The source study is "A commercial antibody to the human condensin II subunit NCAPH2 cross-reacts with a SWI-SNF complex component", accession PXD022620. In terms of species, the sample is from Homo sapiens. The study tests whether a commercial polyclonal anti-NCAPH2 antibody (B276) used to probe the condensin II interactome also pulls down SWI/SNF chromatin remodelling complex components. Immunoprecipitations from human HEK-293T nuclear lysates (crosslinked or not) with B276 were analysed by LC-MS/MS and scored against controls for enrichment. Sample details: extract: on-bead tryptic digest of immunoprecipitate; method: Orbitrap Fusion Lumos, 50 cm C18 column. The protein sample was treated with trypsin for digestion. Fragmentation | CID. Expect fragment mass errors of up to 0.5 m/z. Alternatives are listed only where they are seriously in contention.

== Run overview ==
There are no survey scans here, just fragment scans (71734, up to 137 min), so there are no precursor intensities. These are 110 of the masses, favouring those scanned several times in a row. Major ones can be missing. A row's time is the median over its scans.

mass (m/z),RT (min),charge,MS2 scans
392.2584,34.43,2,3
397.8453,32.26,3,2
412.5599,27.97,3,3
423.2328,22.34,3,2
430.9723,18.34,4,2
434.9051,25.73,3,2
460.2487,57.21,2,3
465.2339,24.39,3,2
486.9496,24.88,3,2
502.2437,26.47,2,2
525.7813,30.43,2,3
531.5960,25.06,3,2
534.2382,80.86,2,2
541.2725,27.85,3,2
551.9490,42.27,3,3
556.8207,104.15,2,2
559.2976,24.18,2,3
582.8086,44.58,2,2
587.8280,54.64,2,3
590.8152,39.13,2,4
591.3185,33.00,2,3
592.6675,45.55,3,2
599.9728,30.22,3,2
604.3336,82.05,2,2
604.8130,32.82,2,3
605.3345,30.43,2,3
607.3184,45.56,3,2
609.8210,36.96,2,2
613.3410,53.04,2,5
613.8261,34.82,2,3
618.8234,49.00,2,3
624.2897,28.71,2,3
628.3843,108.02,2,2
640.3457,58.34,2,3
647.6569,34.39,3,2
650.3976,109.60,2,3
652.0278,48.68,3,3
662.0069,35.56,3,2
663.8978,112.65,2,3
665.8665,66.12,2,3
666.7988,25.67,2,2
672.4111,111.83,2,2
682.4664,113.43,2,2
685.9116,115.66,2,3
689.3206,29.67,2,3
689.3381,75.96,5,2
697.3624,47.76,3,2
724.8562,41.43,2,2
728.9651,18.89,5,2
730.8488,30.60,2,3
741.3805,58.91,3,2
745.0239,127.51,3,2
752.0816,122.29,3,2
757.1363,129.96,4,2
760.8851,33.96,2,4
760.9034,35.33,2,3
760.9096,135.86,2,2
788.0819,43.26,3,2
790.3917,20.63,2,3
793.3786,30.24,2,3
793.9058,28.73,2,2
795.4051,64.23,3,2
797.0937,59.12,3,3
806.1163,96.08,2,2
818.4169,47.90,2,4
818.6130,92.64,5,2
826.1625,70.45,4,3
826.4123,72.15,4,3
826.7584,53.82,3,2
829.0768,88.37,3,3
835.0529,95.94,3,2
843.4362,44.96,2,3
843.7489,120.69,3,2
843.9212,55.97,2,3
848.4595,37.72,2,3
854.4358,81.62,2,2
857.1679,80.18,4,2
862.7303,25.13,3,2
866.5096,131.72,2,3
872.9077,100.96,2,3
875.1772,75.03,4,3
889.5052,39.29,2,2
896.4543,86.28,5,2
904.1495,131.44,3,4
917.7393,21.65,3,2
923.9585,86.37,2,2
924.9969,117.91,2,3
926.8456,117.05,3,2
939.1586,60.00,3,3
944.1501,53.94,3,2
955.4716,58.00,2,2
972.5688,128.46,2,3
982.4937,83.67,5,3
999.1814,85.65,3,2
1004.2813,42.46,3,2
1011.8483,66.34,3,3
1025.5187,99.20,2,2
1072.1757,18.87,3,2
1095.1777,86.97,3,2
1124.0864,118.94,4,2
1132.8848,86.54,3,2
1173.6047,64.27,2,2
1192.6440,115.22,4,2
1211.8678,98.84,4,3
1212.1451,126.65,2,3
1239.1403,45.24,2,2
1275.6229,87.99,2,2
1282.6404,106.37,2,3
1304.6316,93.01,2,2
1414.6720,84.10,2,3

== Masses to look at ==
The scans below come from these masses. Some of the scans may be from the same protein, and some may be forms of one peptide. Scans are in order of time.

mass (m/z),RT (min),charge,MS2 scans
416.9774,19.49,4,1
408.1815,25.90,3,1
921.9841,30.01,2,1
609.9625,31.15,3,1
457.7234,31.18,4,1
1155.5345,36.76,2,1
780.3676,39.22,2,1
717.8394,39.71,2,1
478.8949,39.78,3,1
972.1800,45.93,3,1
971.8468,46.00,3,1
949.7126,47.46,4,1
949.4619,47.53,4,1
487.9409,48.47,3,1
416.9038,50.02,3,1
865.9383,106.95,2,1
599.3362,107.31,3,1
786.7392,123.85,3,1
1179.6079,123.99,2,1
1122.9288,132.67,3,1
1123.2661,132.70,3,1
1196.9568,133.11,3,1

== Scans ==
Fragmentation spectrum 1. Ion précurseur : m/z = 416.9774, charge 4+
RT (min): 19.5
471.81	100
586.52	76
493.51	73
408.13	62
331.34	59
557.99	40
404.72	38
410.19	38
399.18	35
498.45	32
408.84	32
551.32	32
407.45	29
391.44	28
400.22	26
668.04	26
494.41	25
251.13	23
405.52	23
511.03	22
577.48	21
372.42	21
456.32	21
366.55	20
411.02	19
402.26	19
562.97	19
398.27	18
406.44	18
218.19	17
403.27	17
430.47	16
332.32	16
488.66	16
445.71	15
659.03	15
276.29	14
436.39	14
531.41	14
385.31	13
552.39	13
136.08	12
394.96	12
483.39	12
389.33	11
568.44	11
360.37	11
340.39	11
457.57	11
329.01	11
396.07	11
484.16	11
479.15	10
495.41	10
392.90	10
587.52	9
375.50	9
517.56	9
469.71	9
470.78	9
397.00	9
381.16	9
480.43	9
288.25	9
Marked peaks:
mz,ion
218.19,y2
331.34,y3
551.32,y5
398.27,b3
329.01,b5²⁺
493.51,b8²⁺
557.99,b9²⁺
586.52,b10²⁺
668.04,b11²⁺
136.08,Imm-Y
552.39,y5 iso1
Leading candidate: LRKEELSEEGYLAK 99%
From: DNA (cytosine-5)-methyltransferase 1 (DNMT1, P26358)

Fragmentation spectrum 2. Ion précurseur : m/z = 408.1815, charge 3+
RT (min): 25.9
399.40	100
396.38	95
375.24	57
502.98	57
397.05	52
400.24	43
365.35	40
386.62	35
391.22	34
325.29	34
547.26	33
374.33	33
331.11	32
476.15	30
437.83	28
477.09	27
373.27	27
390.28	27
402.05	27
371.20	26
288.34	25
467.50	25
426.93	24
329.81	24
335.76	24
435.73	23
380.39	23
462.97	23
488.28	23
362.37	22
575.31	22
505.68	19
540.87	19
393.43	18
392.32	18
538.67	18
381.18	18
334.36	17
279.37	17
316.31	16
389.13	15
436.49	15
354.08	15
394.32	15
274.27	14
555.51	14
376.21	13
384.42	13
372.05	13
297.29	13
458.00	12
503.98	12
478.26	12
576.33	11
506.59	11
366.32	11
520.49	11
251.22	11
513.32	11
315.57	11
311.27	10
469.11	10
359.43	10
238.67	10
Marked peaks: -
Leading candidate: unassigned

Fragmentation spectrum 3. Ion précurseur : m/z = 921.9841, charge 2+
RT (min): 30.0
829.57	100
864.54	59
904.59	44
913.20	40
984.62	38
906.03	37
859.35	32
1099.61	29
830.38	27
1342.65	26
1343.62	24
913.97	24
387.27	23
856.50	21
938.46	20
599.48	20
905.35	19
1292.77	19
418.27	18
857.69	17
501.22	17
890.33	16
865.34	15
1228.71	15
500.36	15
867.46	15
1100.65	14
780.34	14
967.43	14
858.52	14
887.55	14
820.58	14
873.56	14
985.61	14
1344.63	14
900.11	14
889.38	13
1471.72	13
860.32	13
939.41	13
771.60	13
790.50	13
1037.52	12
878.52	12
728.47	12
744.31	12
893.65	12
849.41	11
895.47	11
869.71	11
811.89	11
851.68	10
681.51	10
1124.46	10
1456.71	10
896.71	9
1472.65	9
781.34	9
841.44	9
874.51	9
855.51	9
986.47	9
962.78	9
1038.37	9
Marked peaks:
mz,ion
387.27,y3
500.36,y4
599.48,y5
728.47,y6
856.50,y7
984.62,y8
1099.61,y9
1228.71,y10
1342.65,y11
1471.72,y12
501.22,b5
744.31,b7
859.35,b8
1456.71,b13
841.44,b8-H2O
913.20,precursor-H2O²⁺
860.32,b8 iso1
985.61,y8 iso1
1100.65,y9 iso1
1472.65,y12 iso1
Leading candidate: KSGVENEDQQEVILVR 99%
From: CWF19-like protein 2 (CWF19L2, Q2TBE0)

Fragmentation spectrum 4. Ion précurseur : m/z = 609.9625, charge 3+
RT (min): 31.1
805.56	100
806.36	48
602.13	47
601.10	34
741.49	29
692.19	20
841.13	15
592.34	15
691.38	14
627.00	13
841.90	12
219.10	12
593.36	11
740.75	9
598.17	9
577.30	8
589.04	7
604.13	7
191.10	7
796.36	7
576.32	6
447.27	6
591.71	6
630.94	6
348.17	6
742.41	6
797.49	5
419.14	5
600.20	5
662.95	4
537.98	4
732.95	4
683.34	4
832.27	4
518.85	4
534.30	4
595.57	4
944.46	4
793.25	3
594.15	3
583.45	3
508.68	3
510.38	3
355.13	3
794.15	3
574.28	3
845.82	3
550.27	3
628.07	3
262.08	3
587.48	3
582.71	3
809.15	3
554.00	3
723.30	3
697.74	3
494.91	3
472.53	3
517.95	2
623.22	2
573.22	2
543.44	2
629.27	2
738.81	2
Marked peaks:
mz,ion
518.85,y9²⁺
627.00,y11²⁺
691.38,y12²⁺
740.75,y13²⁺
805.56,y14²⁺
841.13,y15²⁺
219.10,b2
348.17,b3
447.27,b4
576.32,b5
191.10,a2
Leading candidate: FAEVECLAESHQHLSK 90%
From: Chromodomain-helicase-DNA-binding protein 4 (CHD4, Q14839)

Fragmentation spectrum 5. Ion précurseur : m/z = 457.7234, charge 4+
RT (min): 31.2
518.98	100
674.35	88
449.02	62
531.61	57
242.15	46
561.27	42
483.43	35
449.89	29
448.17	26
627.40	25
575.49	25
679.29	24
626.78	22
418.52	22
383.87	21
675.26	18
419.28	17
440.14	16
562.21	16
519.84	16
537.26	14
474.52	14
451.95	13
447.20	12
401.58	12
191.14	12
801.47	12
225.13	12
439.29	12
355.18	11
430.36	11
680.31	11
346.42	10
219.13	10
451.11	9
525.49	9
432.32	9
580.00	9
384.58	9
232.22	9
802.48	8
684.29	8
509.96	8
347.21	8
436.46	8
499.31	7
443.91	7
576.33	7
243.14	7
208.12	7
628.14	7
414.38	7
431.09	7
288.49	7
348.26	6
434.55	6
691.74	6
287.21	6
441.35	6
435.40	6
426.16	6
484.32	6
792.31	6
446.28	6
Same neutral mass as scan 4, at another charge and at about the same time. Recurring here: that scan's b2, b4, y9²⁺ and y11²⁺.
Marked peaks:
mz,ion
483.43,y8²⁺
518.98,y9²⁺
346.42,y9³⁺
575.49,y10²⁺
626.78,y11²⁺
219.13,b2
447.20,b4
679.29,b6
792.31,b7
432.32,b8²⁺
191.14,a2
561.27,y15³⁺ or b15³⁺
680.31,b6 iso1
Leading candidate: FAEVECLAESHQHLSK 90%
From: Chromodomain-helicase-DNA-binding protein 4 (CHD4, Q14839)

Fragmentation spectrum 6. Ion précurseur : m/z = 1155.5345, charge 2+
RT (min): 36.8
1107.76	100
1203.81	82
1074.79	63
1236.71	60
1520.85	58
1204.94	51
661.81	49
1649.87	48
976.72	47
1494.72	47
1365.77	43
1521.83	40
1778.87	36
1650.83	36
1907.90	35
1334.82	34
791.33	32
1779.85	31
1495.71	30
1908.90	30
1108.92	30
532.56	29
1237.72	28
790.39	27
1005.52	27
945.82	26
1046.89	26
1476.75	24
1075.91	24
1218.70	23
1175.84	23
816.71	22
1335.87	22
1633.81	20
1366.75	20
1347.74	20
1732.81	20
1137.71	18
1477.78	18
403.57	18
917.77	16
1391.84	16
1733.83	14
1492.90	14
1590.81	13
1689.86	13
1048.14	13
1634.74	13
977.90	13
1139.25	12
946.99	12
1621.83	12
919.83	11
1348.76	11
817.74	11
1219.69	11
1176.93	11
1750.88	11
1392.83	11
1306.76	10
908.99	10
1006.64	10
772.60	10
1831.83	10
Marked peaks:
mz,ion
403.57,y3
532.56,y4
790.39,y6
919.83,y7
976.72,y8
1107.76,y9
1236.71,y10
1365.77,y11
1494.72,y12
1650.83,y13
816.71,b7
945.82,b8
1074.79,b9
1203.81,b10
1334.82,b11
1391.84,b12
1520.85,b13
1649.87,b14
1778.87,b15
1907.90,b16
772.60,y6-H2O
1218.70,y10-H2O
1347.74,y11-H2O
1476.75,y12-H2O
1633.81,y13-NH3
917.77,a8
1492.90,a13
817.74,b7 iso1
946.99,b8 iso1
977.90,y8 iso1
1075.91,b9 iso1
1108.92,y9 iso1
1204.94,b10 iso1
1219.69,y10-H2O iso1
1237.72,y10 iso1
1335.87,b11 iso1
1348.76,y11-H2O iso1
1366.75,y11 iso1
1392.83,b12 iso1
1477.78,y12-H2O iso1
1495.71,y12 iso1
1521.83,b13 iso1
1634.74,y13-NH3 iso1
1779.85,b15 iso1
1908.90,b16 iso1
Leading candidate: VAQYVVREEEMGEEEEVER 99%
From: Chromodomain-helicase-DNA-binding protein 4 (CHD4, Q14839)

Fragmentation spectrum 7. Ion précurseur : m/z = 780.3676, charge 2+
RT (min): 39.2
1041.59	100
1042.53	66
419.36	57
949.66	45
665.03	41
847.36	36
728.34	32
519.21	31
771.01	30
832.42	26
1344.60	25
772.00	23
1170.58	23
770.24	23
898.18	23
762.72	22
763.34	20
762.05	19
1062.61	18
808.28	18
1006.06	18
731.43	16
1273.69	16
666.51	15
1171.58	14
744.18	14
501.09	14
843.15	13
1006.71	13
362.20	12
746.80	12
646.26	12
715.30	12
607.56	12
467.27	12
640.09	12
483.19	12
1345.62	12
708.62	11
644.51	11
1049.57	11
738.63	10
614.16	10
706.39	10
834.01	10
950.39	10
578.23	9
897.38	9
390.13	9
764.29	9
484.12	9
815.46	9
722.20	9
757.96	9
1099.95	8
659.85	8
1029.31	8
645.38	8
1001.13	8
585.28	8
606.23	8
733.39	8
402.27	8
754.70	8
Marked peaks:
mz,ion
728.34,y6
1041.59,y9
1170.58,y10
1273.69,y11
1344.60,y12
390.13,b4
519.21,b5
832.42,b8
501.09,b5-H2O
362.20,a4
1042.53,y9 iso1
1345.62,y12 iso1
Leading candidate: SQACEPSEPEIEIK 90%
From: DNA (cytosine-5)-methyltransferase 1 (DNMT1, P26358)

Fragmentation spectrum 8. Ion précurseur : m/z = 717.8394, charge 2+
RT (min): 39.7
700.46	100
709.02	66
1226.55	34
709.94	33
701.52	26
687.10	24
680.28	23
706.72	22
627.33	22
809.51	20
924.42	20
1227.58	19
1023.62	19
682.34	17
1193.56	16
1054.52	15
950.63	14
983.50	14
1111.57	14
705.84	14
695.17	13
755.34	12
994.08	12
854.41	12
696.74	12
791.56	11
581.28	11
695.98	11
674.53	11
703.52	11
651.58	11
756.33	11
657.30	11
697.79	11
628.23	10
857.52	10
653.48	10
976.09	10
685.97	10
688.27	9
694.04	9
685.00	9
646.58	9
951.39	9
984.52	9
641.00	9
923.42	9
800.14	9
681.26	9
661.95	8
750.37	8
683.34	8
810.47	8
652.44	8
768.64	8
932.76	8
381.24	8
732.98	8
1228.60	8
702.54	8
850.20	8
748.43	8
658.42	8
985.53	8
Marked peaks:
mz,ion
755.34,y7
854.41,y8
983.50,y9
1054.52,y10
1111.57,y11
1226.55,y12
682.34,y13²⁺
581.28,b6
680.28,b7
923.42,b10-H2O
709.02,precursor-H2O²⁺
681.26,b7 iso1
984.52,y9 iso1
1227.58,y12 iso1
Leading candidate: AHDGAEVCSAIFSK 90%
From: Cleavage stimulation factor subunit 1 (CSTF1, Q05048)

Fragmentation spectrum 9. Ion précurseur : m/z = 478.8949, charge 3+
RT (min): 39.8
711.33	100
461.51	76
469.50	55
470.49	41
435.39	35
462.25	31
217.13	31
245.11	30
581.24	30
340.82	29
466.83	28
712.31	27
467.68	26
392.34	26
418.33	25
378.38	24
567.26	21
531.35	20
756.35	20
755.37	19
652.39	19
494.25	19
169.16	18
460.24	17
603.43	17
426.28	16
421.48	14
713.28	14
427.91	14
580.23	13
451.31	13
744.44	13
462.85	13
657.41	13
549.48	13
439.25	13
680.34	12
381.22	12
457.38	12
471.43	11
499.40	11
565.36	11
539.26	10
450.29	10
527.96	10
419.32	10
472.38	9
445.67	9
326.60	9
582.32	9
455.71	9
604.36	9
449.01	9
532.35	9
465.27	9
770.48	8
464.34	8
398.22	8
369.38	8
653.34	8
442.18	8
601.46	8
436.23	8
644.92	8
Same neutral mass as scan 8, at another charge and at about the same time. Recurring here: scan 8's b6, b7 and y7.
Marked peaks:
mz,ion
494.25,y4
565.36,y5
652.39,y6
755.37,y7
378.38,y7²⁺
427.91,y8²⁺
581.24,b6
680.34,b7
340.82,b7²⁺
392.34,b8²⁺
435.39,b9²⁺
601.46,b12²⁺
644.92,b13²⁺
217.13,y2-NH3
369.38,y7-H2O²⁺
462.25,b10-H2O²⁺
381.22,y3 or b4
527.96,y10²⁺ or b11²⁺
582.32,b6 iso1
653.34,y6 iso1
Leading candidate: AHDGAEVCSAIFSK 90%
From: Cleavage stimulation factor subunit 1 (CSTF1, Q05048)

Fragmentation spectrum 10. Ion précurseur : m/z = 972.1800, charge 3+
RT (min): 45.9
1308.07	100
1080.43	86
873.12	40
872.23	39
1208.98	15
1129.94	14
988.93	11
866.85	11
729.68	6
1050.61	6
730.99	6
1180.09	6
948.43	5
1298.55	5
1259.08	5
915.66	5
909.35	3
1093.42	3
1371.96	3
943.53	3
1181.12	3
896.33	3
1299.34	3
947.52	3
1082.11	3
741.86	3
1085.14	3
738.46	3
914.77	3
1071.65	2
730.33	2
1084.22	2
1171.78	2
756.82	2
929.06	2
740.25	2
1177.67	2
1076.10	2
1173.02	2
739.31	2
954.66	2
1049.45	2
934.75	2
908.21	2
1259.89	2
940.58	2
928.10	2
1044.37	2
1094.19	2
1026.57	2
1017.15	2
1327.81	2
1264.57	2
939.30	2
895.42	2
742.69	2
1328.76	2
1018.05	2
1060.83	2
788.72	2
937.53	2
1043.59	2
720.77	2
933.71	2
Marked peaks:
mz,ion
1080.43,y19²⁺
1129.94,y20²⁺
1180.09,y21²⁺
1208.98,y22²⁺
1308.07,y24²⁺
1371.96,y26²⁺
738.46,b9-H2O
872.23,y24³⁺ or b18²⁺
Leading candidate: TAGAPTGTVPQQLQ(deam)VHGVQQSVPVTQER 20%; TAGAPTGTVPQQ(deam)LQVHGVQQSVPVTQER 20%; TAGAPTGTVPQ(deam)QLQVHGVQQSVPVTQER 20%; TAGAPTGTVPQQLQVHGVQ(deam)QSVPVTQER 15%
Same sequence; the site is what is uncertain.
From: MHC class II regulatory factor RFX1 (RFX1, P22670), if the peptide is right

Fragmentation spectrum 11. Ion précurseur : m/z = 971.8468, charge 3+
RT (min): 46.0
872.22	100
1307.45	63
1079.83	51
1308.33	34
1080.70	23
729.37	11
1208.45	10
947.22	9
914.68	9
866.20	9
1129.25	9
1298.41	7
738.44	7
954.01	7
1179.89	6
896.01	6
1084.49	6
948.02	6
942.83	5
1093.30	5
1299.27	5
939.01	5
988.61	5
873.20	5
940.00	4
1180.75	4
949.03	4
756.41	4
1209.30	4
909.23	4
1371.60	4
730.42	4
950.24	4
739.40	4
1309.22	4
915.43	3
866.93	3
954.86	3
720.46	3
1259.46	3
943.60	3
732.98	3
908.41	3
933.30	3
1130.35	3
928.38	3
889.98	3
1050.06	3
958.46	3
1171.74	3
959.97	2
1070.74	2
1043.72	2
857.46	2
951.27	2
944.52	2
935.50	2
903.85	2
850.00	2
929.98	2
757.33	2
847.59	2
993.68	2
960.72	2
Marked peaks:
mz,ion
729.37,y6
915.43,y8
1171.74,y10
1079.83,y19²⁺
1129.25,y20²⁺
1208.45,y22²⁺
1307.45,y24²⁺
914.68,y26³⁺
756.41,b9
872.22,b18²⁺
866.20,y24-H2O³⁺ or y24-NH3³⁺
730.42,y6 iso1
757.33,b9 iso1
Leading candidate: TAGAPTGTVPQQLQVHGVQQSVPVTQER 90%
From: MHC class II regulatory factor RFX1 (RFX1, P22670)

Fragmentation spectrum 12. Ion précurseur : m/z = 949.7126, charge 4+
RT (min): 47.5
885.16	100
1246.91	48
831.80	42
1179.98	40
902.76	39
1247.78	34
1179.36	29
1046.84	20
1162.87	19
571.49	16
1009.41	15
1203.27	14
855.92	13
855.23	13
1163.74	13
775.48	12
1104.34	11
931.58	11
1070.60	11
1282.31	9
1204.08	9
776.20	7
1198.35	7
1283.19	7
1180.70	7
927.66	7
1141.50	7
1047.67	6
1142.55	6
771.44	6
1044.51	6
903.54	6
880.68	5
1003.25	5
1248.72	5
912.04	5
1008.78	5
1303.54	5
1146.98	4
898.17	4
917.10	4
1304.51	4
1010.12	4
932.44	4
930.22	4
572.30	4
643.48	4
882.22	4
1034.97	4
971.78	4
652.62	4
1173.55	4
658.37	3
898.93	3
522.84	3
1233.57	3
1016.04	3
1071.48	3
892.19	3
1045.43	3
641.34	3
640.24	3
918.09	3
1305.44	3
Marked peaks:
mz,ion
1044.51,y9
1141.50,y10
571.49,y10²⁺
1162.87,y21²⁺
1198.35,y22²⁺
1246.91,y23²⁺
831.80,y23³⁺
1282.31,y24²⁺
931.58,y26³⁺
1046.84,y29³⁺
1179.36,y33³⁺
1203.27,y34³⁺
658.37,b7
771.44,b8
1303.54,b13
775.48,y21³⁺ or y14-H2O²⁺
855.23,y24³⁺ or b18-H2O²⁺
1104.34,b11 or y31³⁺
1045.43,y9 iso1
1304.51,b13 iso1
Leading candidate: STAPETAIECTQAPAPASEDEKVVVEPPEGEEKVEK with an M+1 precursor 90%
From: Chromodomain-helicase-DNA-binding protein 4 (CHD4, Q14839)

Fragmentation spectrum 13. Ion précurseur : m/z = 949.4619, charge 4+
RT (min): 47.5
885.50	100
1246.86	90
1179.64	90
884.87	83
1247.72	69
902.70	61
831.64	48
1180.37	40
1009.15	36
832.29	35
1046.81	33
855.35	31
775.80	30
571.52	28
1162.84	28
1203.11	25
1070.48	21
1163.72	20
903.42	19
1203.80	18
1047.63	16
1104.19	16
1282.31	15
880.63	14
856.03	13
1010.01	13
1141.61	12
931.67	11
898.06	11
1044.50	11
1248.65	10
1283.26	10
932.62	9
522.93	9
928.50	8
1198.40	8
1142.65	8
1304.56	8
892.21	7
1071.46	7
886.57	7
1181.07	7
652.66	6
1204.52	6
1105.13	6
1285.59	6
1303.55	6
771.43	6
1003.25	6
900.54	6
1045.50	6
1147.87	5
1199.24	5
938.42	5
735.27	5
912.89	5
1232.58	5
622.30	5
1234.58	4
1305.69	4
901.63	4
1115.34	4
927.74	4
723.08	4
Marked peaks:
mz,ion
1044.50,y9
522.93,y9²⁺
1141.61,y10
571.52,y10²⁺
1162.84,y21²⁺
775.80,y21³⁺
1198.40,y22²⁺
1246.86,y23²⁺
831.64,y23³⁺
1282.31,y24²⁺
898.06,y25³⁺
931.67,y26³⁺
1009.15,y28³⁺
1046.81,y29³⁺
1070.48,y30³⁺
1179.64,y33³⁺
1203.11,y34³⁺
771.43,b8
900.54,b9
1232.58,b12
1303.55,b13
928.50,b19²⁺
1285.59,b13-H2O
855.35,y24³⁺ or b18-H2O²⁺
1104.19,y31³⁺ or b11
1045.50,y9 iso1
1142.65,y10 iso1
Leading candidate: STAPETAIECTQAPAPASEDEKVVVEPPEGEEKVEK 90%
From: Chromodomain-helicase-DNA-binding protein 4 (CHD4, Q14839)

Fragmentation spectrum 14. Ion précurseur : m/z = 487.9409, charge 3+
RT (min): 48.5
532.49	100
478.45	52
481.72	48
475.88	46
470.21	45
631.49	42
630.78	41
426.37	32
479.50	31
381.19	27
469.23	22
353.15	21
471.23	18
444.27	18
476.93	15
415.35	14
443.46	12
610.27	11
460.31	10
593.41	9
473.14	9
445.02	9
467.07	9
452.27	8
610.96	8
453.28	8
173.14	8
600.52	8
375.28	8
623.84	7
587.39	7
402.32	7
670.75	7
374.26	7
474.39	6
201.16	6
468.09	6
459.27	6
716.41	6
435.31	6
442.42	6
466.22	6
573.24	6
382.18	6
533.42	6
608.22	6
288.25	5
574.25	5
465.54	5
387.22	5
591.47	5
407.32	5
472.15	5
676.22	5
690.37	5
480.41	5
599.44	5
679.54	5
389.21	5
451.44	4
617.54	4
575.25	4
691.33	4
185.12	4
Marked peaks:
mz,ion
374.26,y3
353.15,y6²⁺
426.37,y7²⁺
475.88,y8²⁺
532.49,y9²⁺
610.27,y11²⁺
381.19,b4-H2O
593.41,b6-H2O
444.27,b8²⁺ or y4-NH3
382.18,b4-H2O iso1
Leading candidate: ELGVLVFENSAKR 99%
From: General transcription factor IIH subunit 4 (GTF2H4, Q92759)

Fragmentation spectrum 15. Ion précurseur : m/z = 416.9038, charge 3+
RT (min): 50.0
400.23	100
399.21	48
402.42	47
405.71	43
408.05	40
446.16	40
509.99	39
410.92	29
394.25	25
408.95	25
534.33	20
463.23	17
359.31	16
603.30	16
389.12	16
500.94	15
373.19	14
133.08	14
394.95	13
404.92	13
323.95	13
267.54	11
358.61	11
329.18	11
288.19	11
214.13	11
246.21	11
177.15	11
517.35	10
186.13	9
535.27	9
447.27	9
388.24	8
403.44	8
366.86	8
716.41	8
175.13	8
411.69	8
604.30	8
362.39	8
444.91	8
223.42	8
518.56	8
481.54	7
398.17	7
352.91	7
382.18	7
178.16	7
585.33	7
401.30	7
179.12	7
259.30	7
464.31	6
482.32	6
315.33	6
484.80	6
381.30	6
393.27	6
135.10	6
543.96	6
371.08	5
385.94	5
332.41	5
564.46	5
Marked peaks:
mz,ion
175.13,y1
246.21,y2
359.31,y3
446.16,y4
517.35,y5
259.30,y5²⁺
585.33,b5
366.86,b6²⁺
402.42,b7²⁺
214.13,a2
329.18,a3
410.92,precursor-H2O³⁺
447.27,y4 iso1
Leading candidate: LKDLDFASLAR 55%; TFKEPLSSLAR 20%
The fragments do not clearly separate these candidates.

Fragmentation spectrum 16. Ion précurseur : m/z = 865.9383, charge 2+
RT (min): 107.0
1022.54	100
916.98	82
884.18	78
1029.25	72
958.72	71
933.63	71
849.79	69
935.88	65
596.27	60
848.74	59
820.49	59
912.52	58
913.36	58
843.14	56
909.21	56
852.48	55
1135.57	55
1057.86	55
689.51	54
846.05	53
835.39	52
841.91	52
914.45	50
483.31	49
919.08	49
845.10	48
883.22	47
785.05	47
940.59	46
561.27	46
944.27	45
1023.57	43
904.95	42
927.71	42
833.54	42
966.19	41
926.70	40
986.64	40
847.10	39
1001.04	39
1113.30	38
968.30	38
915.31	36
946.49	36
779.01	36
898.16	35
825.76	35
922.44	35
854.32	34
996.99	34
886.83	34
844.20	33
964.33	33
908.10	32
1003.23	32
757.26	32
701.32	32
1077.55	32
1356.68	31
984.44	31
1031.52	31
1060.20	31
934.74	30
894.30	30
Marked peaks:
mz,ion
561.27,y5
689.51,y6
820.49,y7
1022.54,y9
1135.57,y10
483.31,b4
596.27,b5
1356.68,b12
1023.57,y9 iso1
Leading candidate: (pyro)-QLEELLSDMKADVTR 99%
From: Chromodomain-helicase-DNA-binding protein 4 (CHD4, Q14839) (or a close relative)

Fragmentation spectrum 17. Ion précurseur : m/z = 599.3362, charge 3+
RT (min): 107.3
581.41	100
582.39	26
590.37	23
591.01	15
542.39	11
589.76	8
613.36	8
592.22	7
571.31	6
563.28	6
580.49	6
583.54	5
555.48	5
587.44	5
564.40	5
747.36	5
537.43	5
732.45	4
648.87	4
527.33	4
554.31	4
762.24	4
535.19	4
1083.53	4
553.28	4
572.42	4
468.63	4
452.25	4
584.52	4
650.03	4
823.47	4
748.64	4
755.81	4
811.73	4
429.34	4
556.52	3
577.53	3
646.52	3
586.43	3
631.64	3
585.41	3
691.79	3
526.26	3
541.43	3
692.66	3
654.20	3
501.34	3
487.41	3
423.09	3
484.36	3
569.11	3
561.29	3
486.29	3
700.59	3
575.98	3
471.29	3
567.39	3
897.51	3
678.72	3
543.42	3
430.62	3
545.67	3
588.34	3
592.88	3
Marked peaks:
mz,ion
501.34,y4
732.45,y6
613.36,b5
823.47,b7
Leading candidate: WAELLPLLQQCQVVR 90%
From: Ribonuclease inhibitor (RNH1, P13489)

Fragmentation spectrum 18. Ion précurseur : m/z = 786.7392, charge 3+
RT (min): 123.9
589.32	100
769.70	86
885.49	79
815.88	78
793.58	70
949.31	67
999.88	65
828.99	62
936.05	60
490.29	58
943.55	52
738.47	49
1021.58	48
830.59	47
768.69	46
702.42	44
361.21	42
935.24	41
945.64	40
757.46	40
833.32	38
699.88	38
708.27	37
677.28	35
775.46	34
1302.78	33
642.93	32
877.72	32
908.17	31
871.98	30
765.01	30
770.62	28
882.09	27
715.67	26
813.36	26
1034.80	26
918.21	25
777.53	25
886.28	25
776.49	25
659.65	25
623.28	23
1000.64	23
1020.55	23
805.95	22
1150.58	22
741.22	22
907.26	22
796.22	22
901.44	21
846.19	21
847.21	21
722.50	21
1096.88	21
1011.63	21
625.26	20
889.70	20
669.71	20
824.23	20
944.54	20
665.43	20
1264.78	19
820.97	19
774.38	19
Marked peaks:
mz,ion
361.21,y3
490.29,y4
589.32,y5
702.42,y6
830.59,y7
943.55,y8
901.44,y17²⁺
623.28,b12²⁺
708.27,b14²⁺
765.01,b15²⁺
828.99,b16²⁺
885.49,b17²⁺
935.24,b18²⁺
999.88,b19²⁺
813.36,y7-NH3
642.93,b13-H2O²⁺
Leading candidate: ELDLSNNCLGDAGILQLVESVR 90%
From: Ribonuclease inhibitor (RNH1, P13489)

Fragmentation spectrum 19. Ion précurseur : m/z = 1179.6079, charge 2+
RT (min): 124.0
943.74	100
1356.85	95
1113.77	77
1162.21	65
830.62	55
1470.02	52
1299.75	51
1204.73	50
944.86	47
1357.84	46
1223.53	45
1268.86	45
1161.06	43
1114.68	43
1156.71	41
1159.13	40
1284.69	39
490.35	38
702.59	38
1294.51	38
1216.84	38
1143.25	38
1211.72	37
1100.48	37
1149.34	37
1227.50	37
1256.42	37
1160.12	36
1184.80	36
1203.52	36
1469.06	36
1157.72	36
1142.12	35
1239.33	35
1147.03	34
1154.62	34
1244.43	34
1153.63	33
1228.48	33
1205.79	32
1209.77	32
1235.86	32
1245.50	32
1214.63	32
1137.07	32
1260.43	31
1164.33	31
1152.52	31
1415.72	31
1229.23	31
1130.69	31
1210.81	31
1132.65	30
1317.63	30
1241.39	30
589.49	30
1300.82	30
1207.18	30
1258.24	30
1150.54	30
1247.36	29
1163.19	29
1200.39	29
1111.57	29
Same neutral mass as scan 18, in a different charge state and at about the same time. The peaks in common include that scan's y4, y5, y6, y7 and y8.
Marked peaks:
mz,ion
490.35,y4
589.49,y5
702.59,y6
830.62,y7
943.74,y8
1113.77,y10
1184.80,y11
1299.75,y12
1356.85,y13
1470.02,y14
1415.72,b14
1284.69,b13-H2O
944.86,y8 iso1
1114.68,y10 iso1
1300.82,y12 iso1
1357.84,y13 iso1
Leading candidate: ELDLSNNCLGDAGILQLVESVR 90%
From: Ribonuclease inhibitor (RNH1, P13489)

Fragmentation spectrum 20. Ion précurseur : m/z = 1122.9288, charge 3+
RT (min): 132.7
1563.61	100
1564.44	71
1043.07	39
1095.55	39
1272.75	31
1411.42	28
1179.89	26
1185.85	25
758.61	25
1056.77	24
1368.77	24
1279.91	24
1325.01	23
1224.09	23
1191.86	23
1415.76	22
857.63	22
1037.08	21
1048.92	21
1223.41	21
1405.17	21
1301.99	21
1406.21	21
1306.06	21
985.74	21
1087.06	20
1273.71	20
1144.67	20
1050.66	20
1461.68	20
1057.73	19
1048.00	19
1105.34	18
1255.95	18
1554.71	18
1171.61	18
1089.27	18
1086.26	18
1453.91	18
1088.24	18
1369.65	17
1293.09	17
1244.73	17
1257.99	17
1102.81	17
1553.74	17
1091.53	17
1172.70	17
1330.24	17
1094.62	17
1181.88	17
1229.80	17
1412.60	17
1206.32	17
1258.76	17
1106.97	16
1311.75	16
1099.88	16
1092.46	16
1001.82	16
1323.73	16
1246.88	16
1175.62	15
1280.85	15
Marked peaks:
mz,ion
758.61,y7
857.63,y8
985.74,y9
1056.77,y10
1185.85,y11
1272.75,y12
1001.82,y18²⁺
1094.62,y19²⁺
1223.41,y22²⁺
1279.91,y23²⁺
1563.61,y28²⁺
1191.86,b21²⁺
1255.95,b22²⁺
1461.68,b26²⁺
1553.74,b28²⁺
1246.88,b22-H2O²⁺
1179.89,y21²⁺ or b11
1057.73,y10 iso1
1273.71,y12 iso1
Leading candidate: IQPLEDIISAVWKENMNLSEAQVQALALSR 99%
From: Transcriptional regulator ATRX (ATRX, P46100)

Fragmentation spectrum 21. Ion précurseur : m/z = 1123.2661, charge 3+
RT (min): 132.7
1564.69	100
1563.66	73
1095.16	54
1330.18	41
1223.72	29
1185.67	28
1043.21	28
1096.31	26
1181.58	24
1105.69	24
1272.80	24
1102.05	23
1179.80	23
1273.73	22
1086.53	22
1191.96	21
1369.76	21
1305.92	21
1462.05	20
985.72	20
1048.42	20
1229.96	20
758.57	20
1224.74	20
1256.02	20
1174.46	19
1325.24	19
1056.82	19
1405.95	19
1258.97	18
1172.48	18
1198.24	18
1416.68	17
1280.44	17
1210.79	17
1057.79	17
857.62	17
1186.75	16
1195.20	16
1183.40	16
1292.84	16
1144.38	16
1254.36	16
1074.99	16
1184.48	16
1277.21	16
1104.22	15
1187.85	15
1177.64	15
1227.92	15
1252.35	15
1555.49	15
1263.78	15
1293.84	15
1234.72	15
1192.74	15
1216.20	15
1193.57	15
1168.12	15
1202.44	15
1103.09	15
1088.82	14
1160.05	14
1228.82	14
Marked peaks:
mz,ion
758.57,y7
857.62,y8
985.72,y9
1056.82,y10
1185.67,y11
1272.80,y12
1095.16,y19²⁺
1223.72,y22²⁺
1280.44,y23²⁺
1563.66,y28²⁺
1179.80,b11
1305.92,b23²⁺
1369.76,b24²⁺
1462.05,b26²⁺
1186.75,y11 iso1
1273.73,y12 iso1
Leading candidate: IQPLEDIISAVWKEN(deam)MNLSEAQVQALALSR 50%; IQPLEDIISAVWKENMN(deam)LSEAQVQALALSR 35%
Same sequence; the site is what is uncertain.
From: Transcriptional regulator ATRX (ATRX, P46100)

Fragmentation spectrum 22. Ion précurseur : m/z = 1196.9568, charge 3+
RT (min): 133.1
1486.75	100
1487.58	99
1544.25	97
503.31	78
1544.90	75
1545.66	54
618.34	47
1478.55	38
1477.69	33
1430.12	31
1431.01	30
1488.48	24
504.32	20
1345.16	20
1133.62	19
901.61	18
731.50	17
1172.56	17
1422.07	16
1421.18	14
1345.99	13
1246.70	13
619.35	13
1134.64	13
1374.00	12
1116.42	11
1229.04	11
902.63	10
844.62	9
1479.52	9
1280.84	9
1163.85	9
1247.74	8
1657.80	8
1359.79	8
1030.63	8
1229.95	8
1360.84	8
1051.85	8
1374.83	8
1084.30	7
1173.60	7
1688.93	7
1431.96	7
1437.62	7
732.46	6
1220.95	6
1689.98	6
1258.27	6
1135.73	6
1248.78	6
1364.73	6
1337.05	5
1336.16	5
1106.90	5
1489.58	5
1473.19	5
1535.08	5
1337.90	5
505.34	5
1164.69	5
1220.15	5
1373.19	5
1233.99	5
Marked peaks:
mz,ion
503.31,y4
618.34,y5
731.50,y6
844.62,y7
901.61,y8
1030.63,y9
1133.62,y10
1246.70,y11
1359.79,y12
1657.80,y15
1688.93,b15
1051.85,b20²⁺
1172.56,b22²⁺
1229.04,b23²⁺
1345.16,b25²⁺
1373.19,b26²⁺
1430.12,b27²⁺
1486.75,b28²⁺
1544.25,b29²⁺
1535.08,b29-H2O²⁺
504.32,y4 iso1
619.35,y5 iso1
732.46,y6 iso1
902.63,y8 iso1
1134.64,y10 iso1
1247.74,y11 iso1
1360.84,y12 iso1
1689.98,b15 iso1
Leading candidate: TLPTLQELHLSDNLLGDAGLQLLCEGLLDPQCR 90%
From: Ribonuclease inhibitor (RNH1, P13489)

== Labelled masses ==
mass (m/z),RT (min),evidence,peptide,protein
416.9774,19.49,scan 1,LRKEELSEEGYLAK,DNMT1
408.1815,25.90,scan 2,not assigned,-
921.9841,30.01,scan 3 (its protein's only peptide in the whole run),KSGVENEDQQEVILVR,CWF19L2 (rests on one peptide)
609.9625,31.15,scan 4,FAEVECLAESHQHLSK,CHD4
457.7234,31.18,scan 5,FAEVECLAESHQHLSK,CHD4
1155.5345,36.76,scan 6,VAQYVVREEEMGEEEEVER,CHD4
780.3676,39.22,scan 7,SQACEPSEPEIEIK,DNMT1
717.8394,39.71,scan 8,AHDGAEVCSAIFSK,CSTF1
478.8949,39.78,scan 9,AHDGAEVCSAIFSK,CSTF1
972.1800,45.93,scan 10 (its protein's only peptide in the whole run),TAGAPTGTVPQQLQ(deam)VHGVQQSVPVTQER (only a guess),"RFX1, if the peptide is right (rests on one peptide)"
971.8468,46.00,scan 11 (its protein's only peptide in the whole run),TAGAPTGTVPQQLQVHGVQQSVPVTQER,RFX1 (rests on one peptide)
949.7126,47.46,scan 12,STAPETAIECTQAPAPASEDEKVVVEPPEGEEKVEK with an M+1 precursor,CHD4
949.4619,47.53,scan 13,STAPETAIECTQAPAPASEDEKVVVEPPEGEEKVEK,CHD4
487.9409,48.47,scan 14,ELGVLVFENSAKR,GTF2H4
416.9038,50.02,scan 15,LKDLDFASLAR (uncertain),-
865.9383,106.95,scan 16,(pyro)-QLEELLSDMKADVTR,CHD4 (or a close relative)
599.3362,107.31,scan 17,WAELLPLLQQCQVVR,RNH1
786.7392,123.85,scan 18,ELDLSNNCLGDAGILQLVESVR,RNH1
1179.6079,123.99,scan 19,ELDLSNNCLGDAGILQLVESVR,RNH1
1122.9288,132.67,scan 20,IQPLEDIISAVWKENMNLSEAQVQALALSR,ATRX
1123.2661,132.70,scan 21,IQPLEDIISAVWKEN(deam)MNLSEAQVQALALSR (site uncertain),ATRX
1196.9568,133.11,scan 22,TLPTLQELHLSDNLLGDAGLQLLCEGLLDPQCR,RNH1

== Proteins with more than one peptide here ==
- Scans 1 and 7: 2 peptides of DNA (cytosine-5)-methyltransferase 1 (DNMT1, P26358). These scans cover residues 68-81 and 1122-1135 of its 1616 residues.
- Scans 4, 5, 6, 12, 13 and 16: 4 peptides of Chromodomain-helicase-DNA-binding protein 4 (CHD4, Q14839). These scans cover residues 1282-1300, 1585-1620, 1822-1837 and 1856-1870 of its 1912 residues. 1 of the peptides could also come from a close relative.
- Scans 17, 18, 19 and 22: 3 peptides of Ribonuclease inhibitor (RNH1, P13489). These scans cover residues 20-34, 111-143 and 402-423 of its 461 residues.